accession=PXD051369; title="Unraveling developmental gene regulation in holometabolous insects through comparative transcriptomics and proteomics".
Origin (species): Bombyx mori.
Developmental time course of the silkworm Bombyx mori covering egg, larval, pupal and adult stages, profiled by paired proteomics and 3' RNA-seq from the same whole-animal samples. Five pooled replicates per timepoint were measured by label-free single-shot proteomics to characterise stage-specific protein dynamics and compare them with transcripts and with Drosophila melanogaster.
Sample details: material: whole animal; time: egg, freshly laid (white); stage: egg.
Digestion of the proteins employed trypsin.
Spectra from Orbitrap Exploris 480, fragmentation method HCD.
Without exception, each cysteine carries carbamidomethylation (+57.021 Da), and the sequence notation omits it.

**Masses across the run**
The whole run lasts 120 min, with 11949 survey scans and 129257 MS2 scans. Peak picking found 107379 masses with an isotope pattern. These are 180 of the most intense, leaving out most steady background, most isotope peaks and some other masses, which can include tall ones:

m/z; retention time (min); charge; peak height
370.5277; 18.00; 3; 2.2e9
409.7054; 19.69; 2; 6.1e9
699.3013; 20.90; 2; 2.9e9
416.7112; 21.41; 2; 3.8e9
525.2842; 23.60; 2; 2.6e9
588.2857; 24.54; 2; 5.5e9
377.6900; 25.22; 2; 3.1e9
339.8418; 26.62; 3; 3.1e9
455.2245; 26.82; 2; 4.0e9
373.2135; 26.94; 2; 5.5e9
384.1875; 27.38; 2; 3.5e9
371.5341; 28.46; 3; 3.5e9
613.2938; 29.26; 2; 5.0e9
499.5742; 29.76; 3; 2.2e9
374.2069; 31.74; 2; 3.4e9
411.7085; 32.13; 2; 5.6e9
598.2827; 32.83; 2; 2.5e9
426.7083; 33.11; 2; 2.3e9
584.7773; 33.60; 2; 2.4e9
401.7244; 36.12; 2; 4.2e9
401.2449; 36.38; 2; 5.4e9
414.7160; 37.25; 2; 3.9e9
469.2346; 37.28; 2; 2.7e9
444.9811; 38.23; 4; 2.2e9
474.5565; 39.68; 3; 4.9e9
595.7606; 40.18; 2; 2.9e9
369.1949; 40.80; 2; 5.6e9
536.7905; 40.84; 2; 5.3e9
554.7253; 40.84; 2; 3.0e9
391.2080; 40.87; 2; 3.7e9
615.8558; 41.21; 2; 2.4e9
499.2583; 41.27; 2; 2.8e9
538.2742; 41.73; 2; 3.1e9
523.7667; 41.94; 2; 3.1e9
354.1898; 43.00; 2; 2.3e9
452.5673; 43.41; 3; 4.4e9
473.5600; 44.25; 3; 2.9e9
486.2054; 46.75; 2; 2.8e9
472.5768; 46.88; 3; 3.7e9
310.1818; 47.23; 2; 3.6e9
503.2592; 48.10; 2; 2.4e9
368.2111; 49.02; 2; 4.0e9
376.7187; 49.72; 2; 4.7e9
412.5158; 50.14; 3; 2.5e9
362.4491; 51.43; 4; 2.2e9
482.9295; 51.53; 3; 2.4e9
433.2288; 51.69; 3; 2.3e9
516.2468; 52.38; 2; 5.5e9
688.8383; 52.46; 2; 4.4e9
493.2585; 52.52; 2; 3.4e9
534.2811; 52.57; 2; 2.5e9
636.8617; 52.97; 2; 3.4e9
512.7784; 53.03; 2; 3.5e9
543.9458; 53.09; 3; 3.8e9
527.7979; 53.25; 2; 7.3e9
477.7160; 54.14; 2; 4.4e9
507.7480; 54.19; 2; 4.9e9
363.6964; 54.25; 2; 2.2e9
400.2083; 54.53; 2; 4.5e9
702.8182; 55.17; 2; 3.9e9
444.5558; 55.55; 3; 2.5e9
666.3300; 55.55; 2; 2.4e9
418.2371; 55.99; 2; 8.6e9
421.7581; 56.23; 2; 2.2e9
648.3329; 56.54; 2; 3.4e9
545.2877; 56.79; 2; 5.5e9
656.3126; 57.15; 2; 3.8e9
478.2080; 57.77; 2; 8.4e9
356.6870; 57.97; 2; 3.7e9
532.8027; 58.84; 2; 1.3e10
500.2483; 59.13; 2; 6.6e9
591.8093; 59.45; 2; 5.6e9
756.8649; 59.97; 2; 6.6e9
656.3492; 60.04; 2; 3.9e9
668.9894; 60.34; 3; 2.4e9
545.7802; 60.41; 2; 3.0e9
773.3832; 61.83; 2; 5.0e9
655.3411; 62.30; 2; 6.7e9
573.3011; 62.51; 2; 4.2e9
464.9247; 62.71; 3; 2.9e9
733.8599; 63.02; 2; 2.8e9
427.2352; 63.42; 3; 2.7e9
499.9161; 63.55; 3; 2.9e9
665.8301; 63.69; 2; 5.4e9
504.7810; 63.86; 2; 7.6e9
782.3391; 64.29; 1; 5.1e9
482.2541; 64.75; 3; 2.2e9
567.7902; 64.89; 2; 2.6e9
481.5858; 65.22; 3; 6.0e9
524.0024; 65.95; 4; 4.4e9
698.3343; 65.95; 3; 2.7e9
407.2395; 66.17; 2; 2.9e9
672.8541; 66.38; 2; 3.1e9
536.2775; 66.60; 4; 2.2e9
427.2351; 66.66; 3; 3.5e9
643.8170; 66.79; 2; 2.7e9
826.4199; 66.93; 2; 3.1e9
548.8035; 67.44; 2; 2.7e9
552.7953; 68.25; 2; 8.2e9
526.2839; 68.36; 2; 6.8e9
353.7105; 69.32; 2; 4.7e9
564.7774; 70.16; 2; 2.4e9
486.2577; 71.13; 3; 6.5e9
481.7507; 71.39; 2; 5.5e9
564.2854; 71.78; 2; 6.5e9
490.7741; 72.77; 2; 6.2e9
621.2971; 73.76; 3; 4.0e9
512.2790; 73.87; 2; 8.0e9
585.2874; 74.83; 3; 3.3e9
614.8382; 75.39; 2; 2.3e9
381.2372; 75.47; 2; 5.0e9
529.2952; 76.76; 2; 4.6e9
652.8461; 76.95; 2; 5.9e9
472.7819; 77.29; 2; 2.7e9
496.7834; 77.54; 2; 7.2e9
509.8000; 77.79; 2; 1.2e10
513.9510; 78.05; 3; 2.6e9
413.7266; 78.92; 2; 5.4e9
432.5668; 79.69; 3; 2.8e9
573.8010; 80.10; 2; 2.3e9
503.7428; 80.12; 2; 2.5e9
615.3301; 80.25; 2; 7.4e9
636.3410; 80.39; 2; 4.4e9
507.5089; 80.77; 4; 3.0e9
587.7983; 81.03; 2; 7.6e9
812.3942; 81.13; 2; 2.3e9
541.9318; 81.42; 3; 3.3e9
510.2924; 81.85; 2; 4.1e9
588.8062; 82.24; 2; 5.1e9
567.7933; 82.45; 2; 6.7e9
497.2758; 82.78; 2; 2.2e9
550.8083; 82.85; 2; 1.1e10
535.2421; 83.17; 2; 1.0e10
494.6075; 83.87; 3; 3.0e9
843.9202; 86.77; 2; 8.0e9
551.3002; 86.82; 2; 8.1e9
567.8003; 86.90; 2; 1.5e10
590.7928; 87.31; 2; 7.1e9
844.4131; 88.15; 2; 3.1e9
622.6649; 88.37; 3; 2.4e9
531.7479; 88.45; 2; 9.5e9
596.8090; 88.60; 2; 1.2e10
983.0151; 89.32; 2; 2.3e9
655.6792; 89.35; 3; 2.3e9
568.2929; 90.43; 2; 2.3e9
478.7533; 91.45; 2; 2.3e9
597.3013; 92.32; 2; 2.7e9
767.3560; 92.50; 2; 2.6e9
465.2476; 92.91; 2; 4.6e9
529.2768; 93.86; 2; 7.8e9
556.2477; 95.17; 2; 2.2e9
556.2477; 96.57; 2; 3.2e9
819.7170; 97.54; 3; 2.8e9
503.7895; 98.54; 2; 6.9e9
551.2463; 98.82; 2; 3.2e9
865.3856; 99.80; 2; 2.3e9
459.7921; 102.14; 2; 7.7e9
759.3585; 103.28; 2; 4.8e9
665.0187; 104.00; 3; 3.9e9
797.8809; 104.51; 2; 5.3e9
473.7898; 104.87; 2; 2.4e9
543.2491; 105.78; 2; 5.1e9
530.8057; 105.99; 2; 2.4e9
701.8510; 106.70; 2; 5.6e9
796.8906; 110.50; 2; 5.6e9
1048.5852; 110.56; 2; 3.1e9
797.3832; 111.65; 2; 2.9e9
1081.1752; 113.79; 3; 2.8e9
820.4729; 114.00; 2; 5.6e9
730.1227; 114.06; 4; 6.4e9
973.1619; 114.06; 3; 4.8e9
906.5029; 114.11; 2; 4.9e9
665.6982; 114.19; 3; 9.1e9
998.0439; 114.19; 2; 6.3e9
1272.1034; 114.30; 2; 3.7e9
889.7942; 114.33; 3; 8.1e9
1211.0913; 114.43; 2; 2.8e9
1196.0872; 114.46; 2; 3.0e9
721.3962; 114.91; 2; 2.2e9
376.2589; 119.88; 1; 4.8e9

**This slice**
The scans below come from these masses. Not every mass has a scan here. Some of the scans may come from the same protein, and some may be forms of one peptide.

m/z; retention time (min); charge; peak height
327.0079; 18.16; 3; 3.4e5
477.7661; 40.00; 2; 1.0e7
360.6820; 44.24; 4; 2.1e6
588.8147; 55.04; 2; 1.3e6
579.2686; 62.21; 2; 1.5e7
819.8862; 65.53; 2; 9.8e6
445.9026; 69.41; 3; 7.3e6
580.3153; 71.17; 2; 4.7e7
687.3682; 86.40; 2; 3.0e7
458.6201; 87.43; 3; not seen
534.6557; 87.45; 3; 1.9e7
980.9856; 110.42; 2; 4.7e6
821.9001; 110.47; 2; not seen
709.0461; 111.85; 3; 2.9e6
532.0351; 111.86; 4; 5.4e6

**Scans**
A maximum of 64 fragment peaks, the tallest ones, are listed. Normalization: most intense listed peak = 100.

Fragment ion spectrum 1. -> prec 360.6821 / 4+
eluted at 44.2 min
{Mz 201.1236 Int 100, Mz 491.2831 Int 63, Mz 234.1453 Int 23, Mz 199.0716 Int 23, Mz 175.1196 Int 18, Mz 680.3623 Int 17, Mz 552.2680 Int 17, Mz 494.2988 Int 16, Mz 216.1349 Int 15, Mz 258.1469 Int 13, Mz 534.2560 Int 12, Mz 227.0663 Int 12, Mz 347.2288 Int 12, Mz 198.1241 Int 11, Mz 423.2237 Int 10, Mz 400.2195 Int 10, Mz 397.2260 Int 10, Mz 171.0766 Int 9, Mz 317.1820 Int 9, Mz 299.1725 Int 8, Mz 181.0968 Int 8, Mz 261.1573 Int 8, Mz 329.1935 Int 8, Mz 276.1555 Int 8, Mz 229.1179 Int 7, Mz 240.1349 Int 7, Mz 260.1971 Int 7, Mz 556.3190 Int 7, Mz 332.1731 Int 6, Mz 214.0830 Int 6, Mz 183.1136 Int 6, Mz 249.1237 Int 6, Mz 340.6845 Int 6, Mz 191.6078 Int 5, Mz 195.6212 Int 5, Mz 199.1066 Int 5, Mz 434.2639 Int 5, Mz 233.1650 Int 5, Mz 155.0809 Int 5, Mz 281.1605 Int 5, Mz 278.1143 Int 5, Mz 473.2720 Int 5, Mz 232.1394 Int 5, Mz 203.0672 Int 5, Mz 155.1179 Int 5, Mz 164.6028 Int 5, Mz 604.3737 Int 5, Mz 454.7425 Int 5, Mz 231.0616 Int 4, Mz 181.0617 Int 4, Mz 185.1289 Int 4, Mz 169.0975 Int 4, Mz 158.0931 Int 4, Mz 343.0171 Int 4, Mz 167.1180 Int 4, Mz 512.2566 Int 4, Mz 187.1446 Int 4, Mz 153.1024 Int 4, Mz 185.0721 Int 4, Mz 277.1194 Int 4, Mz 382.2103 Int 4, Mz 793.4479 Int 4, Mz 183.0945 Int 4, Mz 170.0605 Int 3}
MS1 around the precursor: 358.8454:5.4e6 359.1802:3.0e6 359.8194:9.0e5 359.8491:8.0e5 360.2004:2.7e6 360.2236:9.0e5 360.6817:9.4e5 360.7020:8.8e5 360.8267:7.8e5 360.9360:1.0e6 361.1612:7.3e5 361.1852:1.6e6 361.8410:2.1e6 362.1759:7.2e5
Fragment assignments: none made
Match: not identified

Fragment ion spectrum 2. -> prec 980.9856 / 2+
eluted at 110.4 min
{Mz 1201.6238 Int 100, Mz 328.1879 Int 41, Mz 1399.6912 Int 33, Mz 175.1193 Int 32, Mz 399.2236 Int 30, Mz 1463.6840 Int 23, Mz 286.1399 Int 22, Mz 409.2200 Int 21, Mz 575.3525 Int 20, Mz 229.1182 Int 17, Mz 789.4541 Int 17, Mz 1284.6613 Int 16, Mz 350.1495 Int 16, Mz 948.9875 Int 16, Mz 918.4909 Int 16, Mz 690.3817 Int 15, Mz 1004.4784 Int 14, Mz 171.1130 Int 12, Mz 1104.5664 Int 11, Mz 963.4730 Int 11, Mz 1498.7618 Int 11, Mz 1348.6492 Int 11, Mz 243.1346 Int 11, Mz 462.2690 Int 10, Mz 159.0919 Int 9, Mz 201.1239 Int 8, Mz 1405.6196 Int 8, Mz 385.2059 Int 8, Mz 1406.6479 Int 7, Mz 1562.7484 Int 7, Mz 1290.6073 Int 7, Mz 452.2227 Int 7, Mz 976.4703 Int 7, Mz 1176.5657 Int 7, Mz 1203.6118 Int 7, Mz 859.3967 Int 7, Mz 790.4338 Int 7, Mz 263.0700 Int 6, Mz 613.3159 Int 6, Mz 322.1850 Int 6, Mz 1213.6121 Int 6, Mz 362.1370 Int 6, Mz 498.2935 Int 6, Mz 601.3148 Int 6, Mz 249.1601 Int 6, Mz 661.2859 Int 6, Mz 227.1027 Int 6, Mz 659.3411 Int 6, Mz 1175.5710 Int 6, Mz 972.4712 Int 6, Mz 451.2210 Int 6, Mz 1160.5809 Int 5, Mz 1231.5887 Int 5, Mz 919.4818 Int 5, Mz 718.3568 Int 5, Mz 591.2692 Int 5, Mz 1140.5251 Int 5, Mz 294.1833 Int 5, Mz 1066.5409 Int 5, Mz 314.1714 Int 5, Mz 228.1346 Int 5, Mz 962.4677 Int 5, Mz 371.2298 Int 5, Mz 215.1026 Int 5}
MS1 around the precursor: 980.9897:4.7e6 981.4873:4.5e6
Fragment assignments:
y1 +R: 175.1193
y4 +SSL: 462.2690
y5 +L: 575.3525
y6 +D: 690.3817
y7 +V: 789.4541
y8 +E: 918.4909
y9 +W: 1104.5664
y10 +P: 1201.6238
y10^2+: 601.3148
y11 +M[Oxidation]: 1348.6492
y12 +D: 1463.6840
y13 +V: 1562.7484
b2 +LD: 229.1182
b3 +V: 328.1879
b4 +A: 399.2236
b5 +V: 498.2935
b6 +D: 613.3159
y11-CH4SO: 1284.6613
y12-CH4SO: 1399.6912
y13-CH4SO: 1498.7618
a2: 201.1239
a4: 371.2298
p-CH4SO^2+: 948.9875
p-NH3^2+: 972.4712
VA internal: 171.1130
DV internal: 215.1026
DM[Oxidation] internal: 263.0700
DVA internal: 286.1399
VDM[Oxidation] internal: 362.1370
DVAV internal: 385.2059
imm(W): 159.0919
Match: LDVAVDM[Oxidation]PWEVDLSSLR - 99%
Source protein: Ubiquitin carboxyl-terminal hydrolase (A0A8R2AHL9)

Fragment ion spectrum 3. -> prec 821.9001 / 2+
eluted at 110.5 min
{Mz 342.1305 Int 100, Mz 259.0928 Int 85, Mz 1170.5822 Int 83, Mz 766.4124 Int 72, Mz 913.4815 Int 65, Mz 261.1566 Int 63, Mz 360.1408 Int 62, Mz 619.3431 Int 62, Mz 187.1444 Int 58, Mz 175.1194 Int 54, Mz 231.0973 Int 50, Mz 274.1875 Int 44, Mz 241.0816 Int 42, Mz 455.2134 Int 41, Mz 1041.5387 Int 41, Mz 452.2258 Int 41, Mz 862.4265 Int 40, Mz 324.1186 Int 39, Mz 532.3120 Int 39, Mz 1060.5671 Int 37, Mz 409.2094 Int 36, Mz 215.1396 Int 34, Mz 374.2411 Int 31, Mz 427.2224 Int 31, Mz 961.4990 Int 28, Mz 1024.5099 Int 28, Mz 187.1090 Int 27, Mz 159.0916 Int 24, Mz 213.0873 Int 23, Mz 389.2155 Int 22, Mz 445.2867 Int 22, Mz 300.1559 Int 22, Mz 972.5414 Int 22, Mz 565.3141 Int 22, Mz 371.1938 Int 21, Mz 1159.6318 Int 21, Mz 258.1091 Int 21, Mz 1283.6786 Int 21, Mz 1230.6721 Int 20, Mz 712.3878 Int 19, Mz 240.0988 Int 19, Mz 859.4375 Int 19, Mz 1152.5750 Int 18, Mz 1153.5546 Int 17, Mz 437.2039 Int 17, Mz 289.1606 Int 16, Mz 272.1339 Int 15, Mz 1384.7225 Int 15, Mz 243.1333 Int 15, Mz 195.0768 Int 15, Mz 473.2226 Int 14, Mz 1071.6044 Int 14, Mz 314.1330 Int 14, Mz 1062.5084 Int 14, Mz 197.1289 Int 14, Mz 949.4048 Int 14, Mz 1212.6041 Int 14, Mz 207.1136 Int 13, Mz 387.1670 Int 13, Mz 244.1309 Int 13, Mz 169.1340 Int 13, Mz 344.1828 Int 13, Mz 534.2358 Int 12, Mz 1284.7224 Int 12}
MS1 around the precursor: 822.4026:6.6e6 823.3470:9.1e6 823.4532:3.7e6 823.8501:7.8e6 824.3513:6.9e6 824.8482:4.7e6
Fragment assignments:
y2 +NK: 261.1566
y3 +L: 374.2411
y5 +SA: 532.3120
y6 +S: 619.3431
y7 +F: 766.4124
y8 +F: 913.4815
y9 +Q: 1041.5387
y10 +E: 1170.5822
y11 +I: 1283.6786
y12 +T: 1384.7225
b2 +EE: 259.0928
b3 +T: 360.1408
b4 +I: 473.2226
y2-NH3: 244.1309
y9-NH3: 1024.5099
y10-H2O: 1152.5750
y10-NH3: 1153.5546
b2-H2O: 241.0816
b3-H2O: 342.1305
b4-H2O: 455.2134
a2: 231.0973
TI-CO internal: 187.1444
TI-H2O internal: 197.1289
TI internal: 215.1396
EQ-H2O internal: 240.0988
IE internal: 243.1333
EQ internal: 258.1091
ETI internal: 344.1828
IEQ internal: 371.1938
Match: EETIEQFFSSALNK - 99%
Source protein: Ubiquitin carboxyl-terminal hydrolase (A0A8R2AHL9)

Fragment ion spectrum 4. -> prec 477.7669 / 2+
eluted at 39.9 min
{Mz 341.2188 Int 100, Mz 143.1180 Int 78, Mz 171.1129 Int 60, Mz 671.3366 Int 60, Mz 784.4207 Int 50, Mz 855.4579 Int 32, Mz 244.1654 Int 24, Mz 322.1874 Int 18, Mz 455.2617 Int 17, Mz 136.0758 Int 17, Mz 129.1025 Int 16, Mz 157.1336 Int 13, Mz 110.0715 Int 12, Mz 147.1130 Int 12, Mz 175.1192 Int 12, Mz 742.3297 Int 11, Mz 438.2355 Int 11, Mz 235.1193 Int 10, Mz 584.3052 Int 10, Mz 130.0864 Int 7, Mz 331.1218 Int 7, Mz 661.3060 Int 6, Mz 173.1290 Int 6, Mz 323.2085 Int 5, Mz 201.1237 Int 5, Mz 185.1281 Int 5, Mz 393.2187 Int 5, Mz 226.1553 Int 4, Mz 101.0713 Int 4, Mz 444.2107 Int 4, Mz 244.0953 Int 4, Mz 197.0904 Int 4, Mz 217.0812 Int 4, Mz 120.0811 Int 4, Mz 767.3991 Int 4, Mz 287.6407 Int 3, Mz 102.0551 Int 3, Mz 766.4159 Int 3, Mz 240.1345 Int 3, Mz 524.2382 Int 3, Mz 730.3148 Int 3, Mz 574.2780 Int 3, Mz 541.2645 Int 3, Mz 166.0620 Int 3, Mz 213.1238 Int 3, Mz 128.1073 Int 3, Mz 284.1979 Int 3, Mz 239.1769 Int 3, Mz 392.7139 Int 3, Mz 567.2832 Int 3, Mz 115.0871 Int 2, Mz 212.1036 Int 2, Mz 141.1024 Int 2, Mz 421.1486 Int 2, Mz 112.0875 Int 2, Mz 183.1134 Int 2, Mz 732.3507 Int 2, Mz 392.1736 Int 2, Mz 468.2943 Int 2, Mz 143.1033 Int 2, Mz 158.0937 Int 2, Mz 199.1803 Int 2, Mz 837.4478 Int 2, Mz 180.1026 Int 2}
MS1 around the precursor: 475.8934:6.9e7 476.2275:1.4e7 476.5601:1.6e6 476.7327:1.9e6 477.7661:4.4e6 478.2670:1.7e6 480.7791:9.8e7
Fragment assignments:
y1 +K: 147.1130
y2 +P: 244.1654
y3 +P: 341.2188
y4 +N: 455.2617
y5 +E: 584.3052
y6 +S: 671.3366
y7 +L: 784.4207
y7^2+: 392.7139
y8 +A: 855.4579
b2 +VA: 171.1129
b3 +L: 284.1979
y1-H2O: 129.1025
y1-NH3: 130.0864
y2-H2O: 226.1553
y3-H2O: 323.2085
y4-NH3: 438.2355
y5-NH3: 567.2832
y7-H2O: 766.4159
y7-NH3: 767.3991
y8-H2O: 837.4478
a2: 143.1180
AL-CO internal: 157.1336
LS-CO internal: 173.1290
LS-H2O internal: 183.1134
AL internal: 185.1281
LS internal: 201.1237
NP internal: 212.1036
SE internal: 217.0812
EN internal: 244.0953
LSEN internal: 444.2107
imm(E): 102.0551
Match: VALSENPPK - 99%
Source protein: Ubiquitin carboxyl-terminal hydrolase (A0A8R2AHL9)

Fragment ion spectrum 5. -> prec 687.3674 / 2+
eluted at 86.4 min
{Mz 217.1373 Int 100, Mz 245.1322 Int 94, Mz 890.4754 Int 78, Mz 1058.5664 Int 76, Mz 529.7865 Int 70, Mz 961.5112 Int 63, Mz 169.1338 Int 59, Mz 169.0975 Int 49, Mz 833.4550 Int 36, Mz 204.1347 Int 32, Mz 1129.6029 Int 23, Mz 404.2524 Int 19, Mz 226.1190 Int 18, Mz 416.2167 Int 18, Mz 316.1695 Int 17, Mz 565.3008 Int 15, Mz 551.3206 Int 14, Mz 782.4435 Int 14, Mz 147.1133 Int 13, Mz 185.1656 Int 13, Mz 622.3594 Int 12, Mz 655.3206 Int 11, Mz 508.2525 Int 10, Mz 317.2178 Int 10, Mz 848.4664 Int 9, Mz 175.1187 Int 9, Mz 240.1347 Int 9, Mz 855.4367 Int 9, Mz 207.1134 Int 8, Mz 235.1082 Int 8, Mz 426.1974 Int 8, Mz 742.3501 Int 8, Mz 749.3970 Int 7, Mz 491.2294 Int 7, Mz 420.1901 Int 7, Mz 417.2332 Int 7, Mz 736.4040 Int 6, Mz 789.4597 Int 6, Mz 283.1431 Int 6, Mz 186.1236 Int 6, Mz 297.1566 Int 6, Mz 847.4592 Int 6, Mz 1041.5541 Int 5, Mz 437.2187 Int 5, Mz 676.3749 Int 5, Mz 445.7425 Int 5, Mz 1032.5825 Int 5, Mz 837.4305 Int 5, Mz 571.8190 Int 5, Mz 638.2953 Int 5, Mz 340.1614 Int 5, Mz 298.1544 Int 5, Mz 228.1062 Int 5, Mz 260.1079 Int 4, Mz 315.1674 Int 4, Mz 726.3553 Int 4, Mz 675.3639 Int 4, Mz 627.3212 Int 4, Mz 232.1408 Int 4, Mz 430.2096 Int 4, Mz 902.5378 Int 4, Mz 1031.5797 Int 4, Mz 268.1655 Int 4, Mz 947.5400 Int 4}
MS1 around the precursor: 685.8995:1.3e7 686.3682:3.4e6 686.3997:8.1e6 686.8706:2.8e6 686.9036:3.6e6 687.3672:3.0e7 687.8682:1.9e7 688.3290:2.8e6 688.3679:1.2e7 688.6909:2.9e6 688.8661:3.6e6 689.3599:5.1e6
Fragment assignments:
y1 +K: 147.1133
y2 +G: 204.1347
y3 +L: 317.2178
y4 +S: 404.2524
y5 +F: 551.3206
y6 +A: 622.3594
y7 +N: 736.4040
y8 +P: 833.4550
y8^2+: 417.2332
y9 +G: 890.4754
y9^2+: 445.7425
y10 +A: 961.5112
y11 +P: 1058.5664
y11^2+: 529.7865
y12 +A: 1129.6029
y12^2+: 565.3008
b2 +LM: 245.1322
b3 +A: 316.1695
y2-H2O: 186.1236
a2: 217.1373
AP internal: 169.0975
FS-CO internal: 207.1134
PAG internal: 226.1190
FS internal: 235.1082
APA internal: 240.1347
PNA internal: 283.1431
APAG internal: 297.1566
AGPN internal: 340.1614
NAFS internal: 420.1901
PNAF internal: 430.2096
PAGPN internal: 437.2187
PAGPNA internal: 508.2525
Match: LMAPAGPNAFSLGK - 99%
Source protein: Transmembrane BAX inhibitor motif-containing protein 5 (693078, Q2F5I3)

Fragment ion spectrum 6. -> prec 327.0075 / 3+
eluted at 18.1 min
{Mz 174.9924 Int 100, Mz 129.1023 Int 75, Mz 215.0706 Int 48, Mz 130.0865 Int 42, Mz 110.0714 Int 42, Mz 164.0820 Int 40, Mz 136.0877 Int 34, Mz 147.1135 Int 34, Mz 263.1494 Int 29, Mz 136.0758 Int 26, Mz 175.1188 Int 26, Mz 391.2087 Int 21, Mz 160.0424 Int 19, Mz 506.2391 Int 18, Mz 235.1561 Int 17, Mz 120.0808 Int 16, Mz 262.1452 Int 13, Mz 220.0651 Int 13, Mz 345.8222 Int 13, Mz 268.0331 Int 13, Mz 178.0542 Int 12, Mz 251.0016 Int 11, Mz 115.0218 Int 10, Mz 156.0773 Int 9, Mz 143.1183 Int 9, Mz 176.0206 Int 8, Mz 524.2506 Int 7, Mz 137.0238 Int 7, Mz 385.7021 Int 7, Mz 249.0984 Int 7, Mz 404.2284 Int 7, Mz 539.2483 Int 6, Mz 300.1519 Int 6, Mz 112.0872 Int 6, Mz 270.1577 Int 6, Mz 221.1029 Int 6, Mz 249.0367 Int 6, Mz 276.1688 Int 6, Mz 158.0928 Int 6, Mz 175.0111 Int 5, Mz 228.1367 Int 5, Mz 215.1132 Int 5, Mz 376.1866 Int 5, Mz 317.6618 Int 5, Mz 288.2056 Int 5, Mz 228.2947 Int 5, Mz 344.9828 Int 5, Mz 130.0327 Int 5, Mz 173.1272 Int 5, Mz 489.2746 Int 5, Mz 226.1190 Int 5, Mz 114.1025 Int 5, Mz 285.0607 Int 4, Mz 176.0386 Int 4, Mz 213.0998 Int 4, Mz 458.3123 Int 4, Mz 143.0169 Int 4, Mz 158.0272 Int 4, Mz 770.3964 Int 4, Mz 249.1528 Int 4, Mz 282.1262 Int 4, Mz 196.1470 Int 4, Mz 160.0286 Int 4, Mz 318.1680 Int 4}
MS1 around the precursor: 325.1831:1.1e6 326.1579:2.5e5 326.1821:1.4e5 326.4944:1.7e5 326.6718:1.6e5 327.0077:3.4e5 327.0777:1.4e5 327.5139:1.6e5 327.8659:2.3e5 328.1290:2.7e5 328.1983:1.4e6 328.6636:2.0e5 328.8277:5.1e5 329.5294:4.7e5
Fragment assignments: none made
Match: not identified

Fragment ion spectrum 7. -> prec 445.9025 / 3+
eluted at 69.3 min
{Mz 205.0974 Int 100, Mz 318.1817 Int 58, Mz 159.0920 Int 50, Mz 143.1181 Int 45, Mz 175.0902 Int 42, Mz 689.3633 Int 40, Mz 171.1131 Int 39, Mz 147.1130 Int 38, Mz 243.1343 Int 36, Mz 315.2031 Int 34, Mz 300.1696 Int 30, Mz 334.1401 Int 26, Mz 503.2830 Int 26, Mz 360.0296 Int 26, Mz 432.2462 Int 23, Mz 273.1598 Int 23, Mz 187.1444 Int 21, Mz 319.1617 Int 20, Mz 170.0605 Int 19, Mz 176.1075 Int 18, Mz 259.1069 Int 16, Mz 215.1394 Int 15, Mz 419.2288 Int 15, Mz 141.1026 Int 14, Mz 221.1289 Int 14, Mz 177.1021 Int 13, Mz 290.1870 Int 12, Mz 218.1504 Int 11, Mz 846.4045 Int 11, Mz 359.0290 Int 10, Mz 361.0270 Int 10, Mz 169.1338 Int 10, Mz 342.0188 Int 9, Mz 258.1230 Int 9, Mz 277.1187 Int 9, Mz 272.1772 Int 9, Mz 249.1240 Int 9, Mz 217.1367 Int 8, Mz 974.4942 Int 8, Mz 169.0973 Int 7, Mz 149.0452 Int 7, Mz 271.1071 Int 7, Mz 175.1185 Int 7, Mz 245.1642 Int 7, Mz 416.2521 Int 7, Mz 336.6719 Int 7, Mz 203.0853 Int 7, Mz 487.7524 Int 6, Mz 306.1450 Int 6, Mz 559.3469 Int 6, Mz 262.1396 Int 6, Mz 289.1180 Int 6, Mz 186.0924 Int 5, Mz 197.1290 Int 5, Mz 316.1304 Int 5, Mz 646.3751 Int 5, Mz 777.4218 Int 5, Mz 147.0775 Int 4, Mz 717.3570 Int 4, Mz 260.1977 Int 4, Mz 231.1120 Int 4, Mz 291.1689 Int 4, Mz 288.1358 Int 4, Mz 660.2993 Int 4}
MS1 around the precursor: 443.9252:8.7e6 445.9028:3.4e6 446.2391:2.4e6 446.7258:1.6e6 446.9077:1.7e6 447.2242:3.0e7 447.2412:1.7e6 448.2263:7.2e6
Fragment assignments:
y1 +K: 147.1130
y2 +A: 218.1504
y3 +P: 315.2031
y4 +T: 416.2521
y6 +DW: 717.3570
y7 +E: 846.4045
y8 +K: 974.4942
y8^2+: 487.7524
b2 +FT: 249.1240
b2-H2O: 231.1120
a2: 221.1289
imm(W): 159.0920
Match: FTIKEDWTPAK - 99%
Source protein: Ubiquitin carboxyl-terminal hydrolase (A0A8R2AHL9)

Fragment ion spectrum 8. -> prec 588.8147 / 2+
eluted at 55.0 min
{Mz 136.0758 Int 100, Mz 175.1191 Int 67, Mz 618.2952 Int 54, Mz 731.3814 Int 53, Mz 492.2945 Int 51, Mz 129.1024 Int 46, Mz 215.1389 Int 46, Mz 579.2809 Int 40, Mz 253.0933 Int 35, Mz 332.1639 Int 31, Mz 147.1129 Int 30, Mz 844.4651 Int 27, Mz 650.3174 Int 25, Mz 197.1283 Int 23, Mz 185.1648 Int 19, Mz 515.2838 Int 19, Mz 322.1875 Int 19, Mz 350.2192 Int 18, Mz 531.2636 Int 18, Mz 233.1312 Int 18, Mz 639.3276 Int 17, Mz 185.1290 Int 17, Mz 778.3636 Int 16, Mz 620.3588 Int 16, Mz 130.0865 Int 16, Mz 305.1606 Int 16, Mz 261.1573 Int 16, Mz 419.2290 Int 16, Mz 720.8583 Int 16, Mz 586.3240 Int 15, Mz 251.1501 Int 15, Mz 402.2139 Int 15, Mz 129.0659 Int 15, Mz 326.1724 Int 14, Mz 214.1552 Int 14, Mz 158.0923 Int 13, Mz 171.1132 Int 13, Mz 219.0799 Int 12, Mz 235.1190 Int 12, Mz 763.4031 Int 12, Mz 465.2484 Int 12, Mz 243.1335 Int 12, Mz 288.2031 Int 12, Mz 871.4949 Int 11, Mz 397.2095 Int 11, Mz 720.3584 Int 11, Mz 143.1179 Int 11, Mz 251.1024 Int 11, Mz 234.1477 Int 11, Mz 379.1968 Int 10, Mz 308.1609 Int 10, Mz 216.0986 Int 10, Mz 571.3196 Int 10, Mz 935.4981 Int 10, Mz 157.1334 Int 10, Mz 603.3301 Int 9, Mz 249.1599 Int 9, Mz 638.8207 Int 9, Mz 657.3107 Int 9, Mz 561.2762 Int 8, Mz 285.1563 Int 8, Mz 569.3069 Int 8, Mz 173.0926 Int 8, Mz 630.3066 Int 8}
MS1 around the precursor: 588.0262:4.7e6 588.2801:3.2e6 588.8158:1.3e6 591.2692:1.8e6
Fragment assignments:
y1 +R: 175.1191
y6: 531.2636
y7 +S: 618.2952
y8 +L: 731.3814
y9 +I: 844.4651
b2 +IA: 185.1290
b3 +M[Oxidation]: 332.1639
y1-NH3: 158.0923
a2: 157.1334
SGA internal: 216.0986
Match: IAM[Oxidation]ILSGAGGNR with an M+1 precursor - 99%
Source protein: Transmembrane BAX inhibitor motif-containing protein 5 (693078, Q2F5I3)

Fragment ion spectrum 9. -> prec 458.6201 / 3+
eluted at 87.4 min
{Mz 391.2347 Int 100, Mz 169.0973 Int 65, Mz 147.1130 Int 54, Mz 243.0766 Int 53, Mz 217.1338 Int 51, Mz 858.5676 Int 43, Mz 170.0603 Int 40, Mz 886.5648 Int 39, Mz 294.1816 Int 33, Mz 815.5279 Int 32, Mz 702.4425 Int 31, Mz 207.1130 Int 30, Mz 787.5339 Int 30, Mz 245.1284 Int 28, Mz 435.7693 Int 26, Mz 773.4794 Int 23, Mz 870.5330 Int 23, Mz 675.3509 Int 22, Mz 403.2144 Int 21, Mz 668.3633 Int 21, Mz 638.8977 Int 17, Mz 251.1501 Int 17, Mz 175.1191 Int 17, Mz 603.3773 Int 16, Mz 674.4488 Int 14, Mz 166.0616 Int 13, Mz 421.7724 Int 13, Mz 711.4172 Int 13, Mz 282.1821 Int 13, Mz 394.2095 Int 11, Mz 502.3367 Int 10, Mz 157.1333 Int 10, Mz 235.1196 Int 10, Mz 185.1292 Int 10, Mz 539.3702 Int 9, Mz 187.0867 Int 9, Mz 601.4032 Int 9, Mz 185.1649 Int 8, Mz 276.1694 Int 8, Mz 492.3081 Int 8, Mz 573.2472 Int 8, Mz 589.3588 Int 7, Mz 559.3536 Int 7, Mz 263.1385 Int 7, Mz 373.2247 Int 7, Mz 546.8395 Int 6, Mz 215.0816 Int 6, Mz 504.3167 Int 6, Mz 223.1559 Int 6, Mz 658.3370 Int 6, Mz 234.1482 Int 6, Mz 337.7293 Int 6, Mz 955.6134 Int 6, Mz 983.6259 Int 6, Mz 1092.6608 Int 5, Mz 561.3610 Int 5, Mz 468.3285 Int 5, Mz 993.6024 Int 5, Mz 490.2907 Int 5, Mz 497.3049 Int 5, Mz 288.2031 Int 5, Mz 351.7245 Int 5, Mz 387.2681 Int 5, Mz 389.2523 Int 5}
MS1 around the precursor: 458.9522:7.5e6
Fragment assignments:
y1 +K: 147.1130
y2 +F: 294.1816
y3 +P: 391.2347
y4 +I: 504.3167
y8: 993.6024
y8^2+: 497.3049
y9 +V: 1092.6608
y9^2+: 546.8395
y10^2+ +L: 603.3773
y11^2+ +A: 638.8977
b2 +PA: 169.0973
b3 +L: 282.1821
b8: 870.5330
b8^2+: 435.7693
b9 +I: 983.6259
b9^2+: 492.3081
y2-H2O: 276.1694
y3-H2O: 373.2247
LVVR internal: 468.3285
VRPH internal: 490.2907
Match: PALVVRPHIPFK - 99%
Source protein: Ubiquitin carboxyl-terminal hydrolase (A0A8R2AHL9)

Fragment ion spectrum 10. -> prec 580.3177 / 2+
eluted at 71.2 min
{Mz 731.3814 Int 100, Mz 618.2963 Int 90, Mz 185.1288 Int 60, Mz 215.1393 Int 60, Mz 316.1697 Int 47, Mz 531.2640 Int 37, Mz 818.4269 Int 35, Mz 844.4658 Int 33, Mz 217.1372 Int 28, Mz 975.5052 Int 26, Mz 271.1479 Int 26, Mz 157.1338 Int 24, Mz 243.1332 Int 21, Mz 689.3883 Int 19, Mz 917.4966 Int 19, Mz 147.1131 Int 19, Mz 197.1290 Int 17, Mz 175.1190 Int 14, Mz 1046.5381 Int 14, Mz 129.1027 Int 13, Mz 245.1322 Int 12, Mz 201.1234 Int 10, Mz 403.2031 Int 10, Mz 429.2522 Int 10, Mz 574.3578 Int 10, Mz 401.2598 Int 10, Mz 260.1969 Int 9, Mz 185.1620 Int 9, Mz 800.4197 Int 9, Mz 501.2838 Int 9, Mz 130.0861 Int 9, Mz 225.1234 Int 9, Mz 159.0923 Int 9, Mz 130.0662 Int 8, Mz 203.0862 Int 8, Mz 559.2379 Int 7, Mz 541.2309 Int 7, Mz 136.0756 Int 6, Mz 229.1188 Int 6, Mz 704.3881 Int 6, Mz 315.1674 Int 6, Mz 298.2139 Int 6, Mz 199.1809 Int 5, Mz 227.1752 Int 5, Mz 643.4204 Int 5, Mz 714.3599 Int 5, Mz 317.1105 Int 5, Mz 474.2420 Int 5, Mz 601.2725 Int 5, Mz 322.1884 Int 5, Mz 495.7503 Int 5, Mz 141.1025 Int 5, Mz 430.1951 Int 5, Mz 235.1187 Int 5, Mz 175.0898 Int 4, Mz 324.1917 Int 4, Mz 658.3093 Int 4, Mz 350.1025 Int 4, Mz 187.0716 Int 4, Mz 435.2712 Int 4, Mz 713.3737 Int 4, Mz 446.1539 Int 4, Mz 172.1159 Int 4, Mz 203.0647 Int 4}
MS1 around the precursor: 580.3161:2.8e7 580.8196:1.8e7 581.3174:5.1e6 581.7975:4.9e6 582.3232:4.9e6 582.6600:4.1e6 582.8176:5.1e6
Fragment assignments:
y1 +R: 175.1190
y4 +GGN: 403.2031
y5 +A: 474.2420
y6 +G: 531.2640
y7 +S: 618.2963
y8 +L: 731.3814
y9 +I: 844.4658
y10 +M: 975.5052
y11 +A: 1046.5381
b2 +IA: 185.1288
b3 +M: 316.1697
b4 +I: 429.2522
y7-NH3: 601.2725
y8-H2O: 713.3737
y8-NH3: 714.3599
a2: 157.1338
a4: 401.2598
AM-CO internal: 175.0898
IL-CO internal: 199.1809
LS internal: 201.1234
AM internal: 203.0862
MI-CO internal: 217.1372
IL internal: 227.1752
MI internal: 245.1322
Match: IAMILSGAGGNR - 99%
Source protein: Transmembrane BAX inhibitor motif-containing protein 5 (693078, Q2F5I3)

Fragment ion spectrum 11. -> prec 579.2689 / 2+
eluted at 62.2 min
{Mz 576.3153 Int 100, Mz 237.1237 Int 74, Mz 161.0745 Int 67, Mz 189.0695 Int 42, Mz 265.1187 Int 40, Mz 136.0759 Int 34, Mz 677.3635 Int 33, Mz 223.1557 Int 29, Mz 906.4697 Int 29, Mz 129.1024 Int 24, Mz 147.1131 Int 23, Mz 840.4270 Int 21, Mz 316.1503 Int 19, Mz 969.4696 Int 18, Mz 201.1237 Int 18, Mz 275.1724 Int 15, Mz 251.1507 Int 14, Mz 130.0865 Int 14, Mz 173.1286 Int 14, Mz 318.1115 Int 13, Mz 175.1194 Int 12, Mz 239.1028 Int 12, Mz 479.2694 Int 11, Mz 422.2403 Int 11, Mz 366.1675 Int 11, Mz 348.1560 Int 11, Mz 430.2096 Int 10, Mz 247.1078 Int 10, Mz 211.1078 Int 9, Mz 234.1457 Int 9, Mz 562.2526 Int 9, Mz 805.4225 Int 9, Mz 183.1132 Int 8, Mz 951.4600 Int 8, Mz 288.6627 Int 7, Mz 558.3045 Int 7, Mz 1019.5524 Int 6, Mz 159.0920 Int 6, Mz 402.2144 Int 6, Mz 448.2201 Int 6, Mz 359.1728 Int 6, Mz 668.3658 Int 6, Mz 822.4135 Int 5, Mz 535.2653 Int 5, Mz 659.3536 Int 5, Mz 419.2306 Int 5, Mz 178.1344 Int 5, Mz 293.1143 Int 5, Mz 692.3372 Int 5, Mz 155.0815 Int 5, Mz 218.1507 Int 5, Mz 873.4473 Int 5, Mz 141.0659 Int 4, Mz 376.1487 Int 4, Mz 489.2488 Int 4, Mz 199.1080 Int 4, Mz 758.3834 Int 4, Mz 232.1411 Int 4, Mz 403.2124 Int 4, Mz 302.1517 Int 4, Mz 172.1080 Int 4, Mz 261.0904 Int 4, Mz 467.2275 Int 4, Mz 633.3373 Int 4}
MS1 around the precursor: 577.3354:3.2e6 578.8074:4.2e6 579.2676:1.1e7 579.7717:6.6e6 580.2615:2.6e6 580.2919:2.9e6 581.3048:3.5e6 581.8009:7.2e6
Fragment assignments:
y1 +K: 147.1131
y2 +A: 218.1507
y3 +G: 275.1724
y4 +F: 422.2403
y6 +PG: 576.3153
y6^2+: 288.6627
y7 +T: 677.3635
y8 +Y: 840.4270
y9 +E: 969.4696
b2 +GM: 189.0695
b3 +E: 318.1115
y1-H2O: 129.1024
y1-NH3: 130.0865
y2-NH3: 201.1237
y7-H2O: 659.3536
y8-H2O: 822.4135
y9-H2O: 951.4600
a2: 161.0745
PG internal: 155.0815
TP internal: 199.1080
YT-CO internal: 237.1237
YT-H2O internal: 247.1078
ME internal: 261.0904
YT internal: 265.1187
EY internal: 293.1143
PGF internal: 302.1517
PGFG internal: 359.1728
PGFGA internal: 430.2096
imm(Y): 136.0759
Match: GMEYTPGFGAK - 99%
Source protein: Transmembrane BAX inhibitor motif-containing protein 5 (693078, Q2F5I3)

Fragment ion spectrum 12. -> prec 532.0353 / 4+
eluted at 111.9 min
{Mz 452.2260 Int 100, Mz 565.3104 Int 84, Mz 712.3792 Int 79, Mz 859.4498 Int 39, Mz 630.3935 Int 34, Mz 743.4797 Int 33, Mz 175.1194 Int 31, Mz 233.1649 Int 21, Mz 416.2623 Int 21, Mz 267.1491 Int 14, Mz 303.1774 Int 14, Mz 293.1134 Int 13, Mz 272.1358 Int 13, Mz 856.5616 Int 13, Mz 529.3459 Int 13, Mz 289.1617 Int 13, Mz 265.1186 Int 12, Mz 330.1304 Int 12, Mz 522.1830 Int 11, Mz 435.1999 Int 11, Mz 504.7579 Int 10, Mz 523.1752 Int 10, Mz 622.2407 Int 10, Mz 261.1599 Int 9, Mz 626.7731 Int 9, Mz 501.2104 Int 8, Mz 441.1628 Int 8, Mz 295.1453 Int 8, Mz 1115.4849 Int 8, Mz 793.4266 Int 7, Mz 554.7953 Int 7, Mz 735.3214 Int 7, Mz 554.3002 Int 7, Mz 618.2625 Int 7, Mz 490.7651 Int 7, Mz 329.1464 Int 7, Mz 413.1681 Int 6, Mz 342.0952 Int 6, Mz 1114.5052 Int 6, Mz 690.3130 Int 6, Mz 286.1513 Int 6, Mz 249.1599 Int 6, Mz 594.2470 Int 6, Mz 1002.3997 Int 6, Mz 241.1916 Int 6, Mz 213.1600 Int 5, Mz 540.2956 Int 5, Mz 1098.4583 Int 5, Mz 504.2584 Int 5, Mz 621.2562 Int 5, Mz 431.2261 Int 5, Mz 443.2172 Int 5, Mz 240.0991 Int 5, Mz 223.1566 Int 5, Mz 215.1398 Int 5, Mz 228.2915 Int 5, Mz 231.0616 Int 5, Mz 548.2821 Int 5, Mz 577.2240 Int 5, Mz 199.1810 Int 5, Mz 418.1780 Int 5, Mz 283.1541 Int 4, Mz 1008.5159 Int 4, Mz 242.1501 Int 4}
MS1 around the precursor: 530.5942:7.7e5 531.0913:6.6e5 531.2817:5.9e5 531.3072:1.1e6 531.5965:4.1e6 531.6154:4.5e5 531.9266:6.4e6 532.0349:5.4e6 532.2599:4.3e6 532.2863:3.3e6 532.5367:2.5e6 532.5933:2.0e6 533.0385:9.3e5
Fragment assignments:
y1 +R: 175.1194
y2 +Q: 303.1774
y3 +L: 416.2623
y4 +L: 529.3459
y5 +T: 630.3935
y6 +L: 743.4797
y7 +L: 856.5616
y2-NH3: 286.1513
b2-NH3: 240.0991
b8-NH3: 1002.3997
b8-H2O^2+: 501.2104
b9-H2O: 1114.5052
b9-NH3: 1115.4849
b10-NH3^2+: 626.7731
Match: QQDAHEFYLHLLTLLQR - 90%
Source protein: Ubiquitin carboxyl-terminal hydrolase (A0A8R2AHL9)
Probable co-eluting peptide: YENDVLFFIYNR [z=3] - y2 289.1617, b2 293.1134, y3 452.2260, b4 522.1830, y4 565.3104, b5 621.2562, y5 712.3792, y6 859.4498

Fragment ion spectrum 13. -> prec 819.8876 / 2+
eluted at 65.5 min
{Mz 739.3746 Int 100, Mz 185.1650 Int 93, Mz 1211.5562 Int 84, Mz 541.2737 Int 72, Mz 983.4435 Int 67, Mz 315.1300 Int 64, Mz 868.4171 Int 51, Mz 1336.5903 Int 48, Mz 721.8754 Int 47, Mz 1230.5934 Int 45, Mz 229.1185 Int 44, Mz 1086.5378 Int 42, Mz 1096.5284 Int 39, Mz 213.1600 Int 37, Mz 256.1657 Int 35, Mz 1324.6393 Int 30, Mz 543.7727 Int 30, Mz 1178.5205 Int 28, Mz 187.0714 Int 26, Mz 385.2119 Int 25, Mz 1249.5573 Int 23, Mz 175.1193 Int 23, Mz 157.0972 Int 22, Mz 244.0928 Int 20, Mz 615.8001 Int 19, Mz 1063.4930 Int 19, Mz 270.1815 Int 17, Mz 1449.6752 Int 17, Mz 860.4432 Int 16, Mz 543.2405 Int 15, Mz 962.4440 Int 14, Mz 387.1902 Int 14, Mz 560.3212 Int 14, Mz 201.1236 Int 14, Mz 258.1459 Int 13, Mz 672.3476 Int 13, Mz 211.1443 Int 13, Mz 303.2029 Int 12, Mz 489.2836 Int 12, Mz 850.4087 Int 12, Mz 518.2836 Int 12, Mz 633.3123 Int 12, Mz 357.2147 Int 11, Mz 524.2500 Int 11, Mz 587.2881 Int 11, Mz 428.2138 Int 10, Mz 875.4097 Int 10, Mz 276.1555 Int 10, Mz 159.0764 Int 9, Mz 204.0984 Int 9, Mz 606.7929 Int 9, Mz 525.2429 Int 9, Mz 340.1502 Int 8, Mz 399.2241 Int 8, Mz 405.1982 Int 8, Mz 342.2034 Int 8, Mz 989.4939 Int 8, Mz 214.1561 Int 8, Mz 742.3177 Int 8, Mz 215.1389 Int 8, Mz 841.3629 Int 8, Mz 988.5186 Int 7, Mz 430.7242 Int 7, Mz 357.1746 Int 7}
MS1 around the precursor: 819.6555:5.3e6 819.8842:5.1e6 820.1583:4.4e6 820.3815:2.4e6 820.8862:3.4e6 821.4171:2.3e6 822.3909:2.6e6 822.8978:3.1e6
Fragment assignments:
y1 +R: 175.1193
y5: 541.2737
y7 +PT: 739.3746
y8 +E: 868.4171
y9 +D: 983.4435
y10 +L: 1096.5284
y11 +D: 1211.5562
y12 +L: 1324.6393
b2 +AD: 187.0714
b3 +Q: 315.1300
b4 +L: 428.2138
b5 +D: 543.2405
y5-NH3: 524.2500
y8-H2O: 850.4087
b11-NH3: 1178.5205
a2: 159.0764
LD-CO internal: 201.1236
LD internal: 229.1185
DQ internal: 244.0928
LDL internal: 342.2034
DQL internal: 357.1746
Match: ADQLDLDEPTPGPDR - 99%
Source protein: Ubiquitin carboxyl-terminal hydrolase (A0A8R2AHL9)

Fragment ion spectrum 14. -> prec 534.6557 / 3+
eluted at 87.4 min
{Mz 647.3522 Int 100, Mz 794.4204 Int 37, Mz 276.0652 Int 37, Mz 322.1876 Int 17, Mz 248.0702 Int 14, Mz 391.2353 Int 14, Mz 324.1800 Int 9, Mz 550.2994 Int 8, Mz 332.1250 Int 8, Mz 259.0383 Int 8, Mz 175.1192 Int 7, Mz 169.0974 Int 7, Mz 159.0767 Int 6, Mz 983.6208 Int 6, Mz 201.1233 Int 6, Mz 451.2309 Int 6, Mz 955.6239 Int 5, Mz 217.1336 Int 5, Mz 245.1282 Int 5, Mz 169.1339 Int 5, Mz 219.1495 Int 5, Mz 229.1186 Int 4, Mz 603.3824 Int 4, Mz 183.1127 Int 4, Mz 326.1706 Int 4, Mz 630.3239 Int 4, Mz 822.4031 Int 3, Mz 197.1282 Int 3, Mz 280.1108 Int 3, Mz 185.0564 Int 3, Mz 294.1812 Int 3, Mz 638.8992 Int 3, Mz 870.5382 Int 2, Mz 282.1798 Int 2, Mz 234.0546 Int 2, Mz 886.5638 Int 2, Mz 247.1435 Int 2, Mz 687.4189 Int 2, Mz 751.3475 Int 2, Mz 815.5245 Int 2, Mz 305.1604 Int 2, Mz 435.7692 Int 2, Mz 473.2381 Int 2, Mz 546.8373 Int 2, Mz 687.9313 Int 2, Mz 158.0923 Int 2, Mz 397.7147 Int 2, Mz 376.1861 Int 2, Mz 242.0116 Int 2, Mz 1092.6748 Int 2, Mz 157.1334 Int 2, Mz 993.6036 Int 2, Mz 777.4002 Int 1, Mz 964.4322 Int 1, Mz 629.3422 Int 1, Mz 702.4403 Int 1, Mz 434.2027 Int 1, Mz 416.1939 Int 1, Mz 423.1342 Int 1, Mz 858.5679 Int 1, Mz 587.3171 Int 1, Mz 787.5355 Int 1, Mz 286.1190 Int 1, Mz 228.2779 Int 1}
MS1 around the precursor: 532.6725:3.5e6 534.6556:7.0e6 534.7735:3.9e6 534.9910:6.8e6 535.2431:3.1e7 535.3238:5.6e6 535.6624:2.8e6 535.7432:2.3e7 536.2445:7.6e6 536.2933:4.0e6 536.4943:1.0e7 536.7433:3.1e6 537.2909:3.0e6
Compared with scan 9, this peptide measures about 228.11 Da heavier. Recurring here: scan 9's y2, y3, y8, y9, y9^2+, y10^2+ and y11^2+.
Fragment assignments:
y2 +FK: 294.1812
y3 +P: 391.2353
y8: 993.6036
y9 +V: 1092.6748
y9^2+: 546.8373
y10^2+ +L: 603.3824
y11^2+ +A: 638.8992
y12^2+ +P: 687.4189
b2 +LD: 229.1186
b3 +P: 326.1706
a2: 201.1233
Match: LDPALVVRPHIPFK - 90%
Source protein: Ubiquitin carboxyl-terminal hydrolase (A0A8R2AHL9)
Probable co-eluting peptide: DCFPVEFR [z=2] - y1 175.1192, b2 276.0652, y2 322.1876, b3 423.1342, y3 451.2309, y4 550.2994, y5 647.3522, y6 794.4204

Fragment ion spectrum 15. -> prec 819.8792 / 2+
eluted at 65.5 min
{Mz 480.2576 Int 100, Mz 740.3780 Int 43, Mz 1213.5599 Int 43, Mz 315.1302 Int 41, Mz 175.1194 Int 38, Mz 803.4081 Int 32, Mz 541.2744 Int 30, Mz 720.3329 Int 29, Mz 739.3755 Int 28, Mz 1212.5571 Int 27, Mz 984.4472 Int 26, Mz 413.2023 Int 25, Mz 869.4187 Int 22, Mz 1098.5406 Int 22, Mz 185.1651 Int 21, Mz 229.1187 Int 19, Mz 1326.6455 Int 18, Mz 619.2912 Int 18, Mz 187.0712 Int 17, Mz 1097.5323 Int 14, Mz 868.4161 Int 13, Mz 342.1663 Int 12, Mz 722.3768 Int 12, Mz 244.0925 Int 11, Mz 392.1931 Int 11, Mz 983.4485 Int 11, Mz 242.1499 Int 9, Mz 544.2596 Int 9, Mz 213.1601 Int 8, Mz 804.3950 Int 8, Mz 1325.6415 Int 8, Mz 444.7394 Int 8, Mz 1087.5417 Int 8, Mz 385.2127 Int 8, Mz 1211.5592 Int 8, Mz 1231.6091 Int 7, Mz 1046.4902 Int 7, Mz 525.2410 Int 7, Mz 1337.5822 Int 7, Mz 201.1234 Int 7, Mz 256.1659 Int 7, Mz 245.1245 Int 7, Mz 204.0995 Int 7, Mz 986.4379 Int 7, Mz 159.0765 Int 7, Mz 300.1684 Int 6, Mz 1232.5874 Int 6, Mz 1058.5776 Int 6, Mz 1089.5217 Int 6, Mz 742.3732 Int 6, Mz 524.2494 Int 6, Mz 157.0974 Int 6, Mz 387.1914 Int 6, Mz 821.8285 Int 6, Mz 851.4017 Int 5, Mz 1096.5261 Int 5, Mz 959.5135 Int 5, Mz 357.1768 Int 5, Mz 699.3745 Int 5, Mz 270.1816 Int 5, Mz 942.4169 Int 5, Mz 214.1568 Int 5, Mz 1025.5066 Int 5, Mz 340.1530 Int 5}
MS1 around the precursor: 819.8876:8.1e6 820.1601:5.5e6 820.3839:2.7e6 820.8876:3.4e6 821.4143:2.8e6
Same precursor as scan 13 and at about the same time. The peaks in common include that scan's b3, y1, y5, y7, y8, y9, y10 and y11.
Fragment assignments:
y1 +R: 175.1194
y5: 541.2744
y7 +PT: 739.3755
y8 +E: 868.4161
y9 +D: 983.4485
y10 +L: 1096.5261
y11 +D: 1211.5592
b2 +AD: 187.0712
b3 +Q: 315.1302
y5-NH3: 524.2494
y8-NH3: 851.4017
a2: 159.0765
DQL internal: 357.1768
Match: ADQLDLDEPTPGPDR - 90%
Source protein: Ubiquitin carboxyl-terminal hydrolase (A0A8R2AHL9)

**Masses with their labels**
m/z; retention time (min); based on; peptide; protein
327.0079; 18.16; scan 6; not assigned; -
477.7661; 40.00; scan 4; VALSENPPK; Ubiquitin carboxyl-terminal hydrolase (A0A8R2AHL9)
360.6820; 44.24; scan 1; not assigned; -
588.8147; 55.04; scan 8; IAM[Oxidation]ILSGAGGNR with an M+1 precursor; Transmembrane BAX inhibitor motif-containing protein 5 (Q2F5I3)
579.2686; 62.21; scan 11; GMEYTPGFGAK; Transmembrane BAX inhibitor motif-containing protein 5 (Q2F5I3)
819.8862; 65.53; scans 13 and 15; ADQLDLDEPTPGPDR; Ubiquitin carboxyl-terminal hydrolase (A0A8R2AHL9)
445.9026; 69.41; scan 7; FTIKEDWTPAK; Ubiquitin carboxyl-terminal hydrolase (A0A8R2AHL9)
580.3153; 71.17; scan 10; IAMILSGAGGNR; Transmembrane BAX inhibitor motif-containing protein 5 (Q2F5I3)
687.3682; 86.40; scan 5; LMAPAGPNAFSLGK; Transmembrane BAX inhibitor motif-containing protein 5 (Q2F5I3)
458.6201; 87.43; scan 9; PALVVRPHIPFK; Ubiquitin carboxyl-terminal hydrolase (A0A8R2AHL9)
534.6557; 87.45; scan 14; LDPALVVRPHIPFK; Ubiquitin carboxyl-terminal hydrolase (A0A8R2AHL9)
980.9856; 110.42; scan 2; LDVAVDM[Oxidation]PWEVDLSSLR; Ubiquitin carboxyl-terminal hydrolase (A0A8R2AHL9)
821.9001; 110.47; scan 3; EETIEQFFSSALNK; Ubiquitin carboxyl-terminal hydrolase (A0A8R2AHL9)
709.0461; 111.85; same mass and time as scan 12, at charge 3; QQDAHEFYLHLLTLLQR; Ubiquitin carboxyl-terminal hydrolase (A0A8R2AHL9)
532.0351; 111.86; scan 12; QQDAHEFYLHLLTLLQR; Ubiquitin carboxyl-terminal hydrolase (A0A8R2AHL9)

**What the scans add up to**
- Scans 2, 3, 4, 7, 9, 12, 13, 14 and 15: 8 peptides of Ubiquitin carboxyl-terminal hydrolase (A0A8R2AHL9). These scans cover residues 420-436, 506-519, 528-541, 565-592, 721-735 and 782-790 of its 801 residues.
- Scans 5, 8, 10 and 11: 3 peptides of Transmembrane BAX inhibitor motif-containing protein 5 (693078, Q2F5I3). These scans cover residues 56-69, 164-174 and 318-329 of its 331 residues.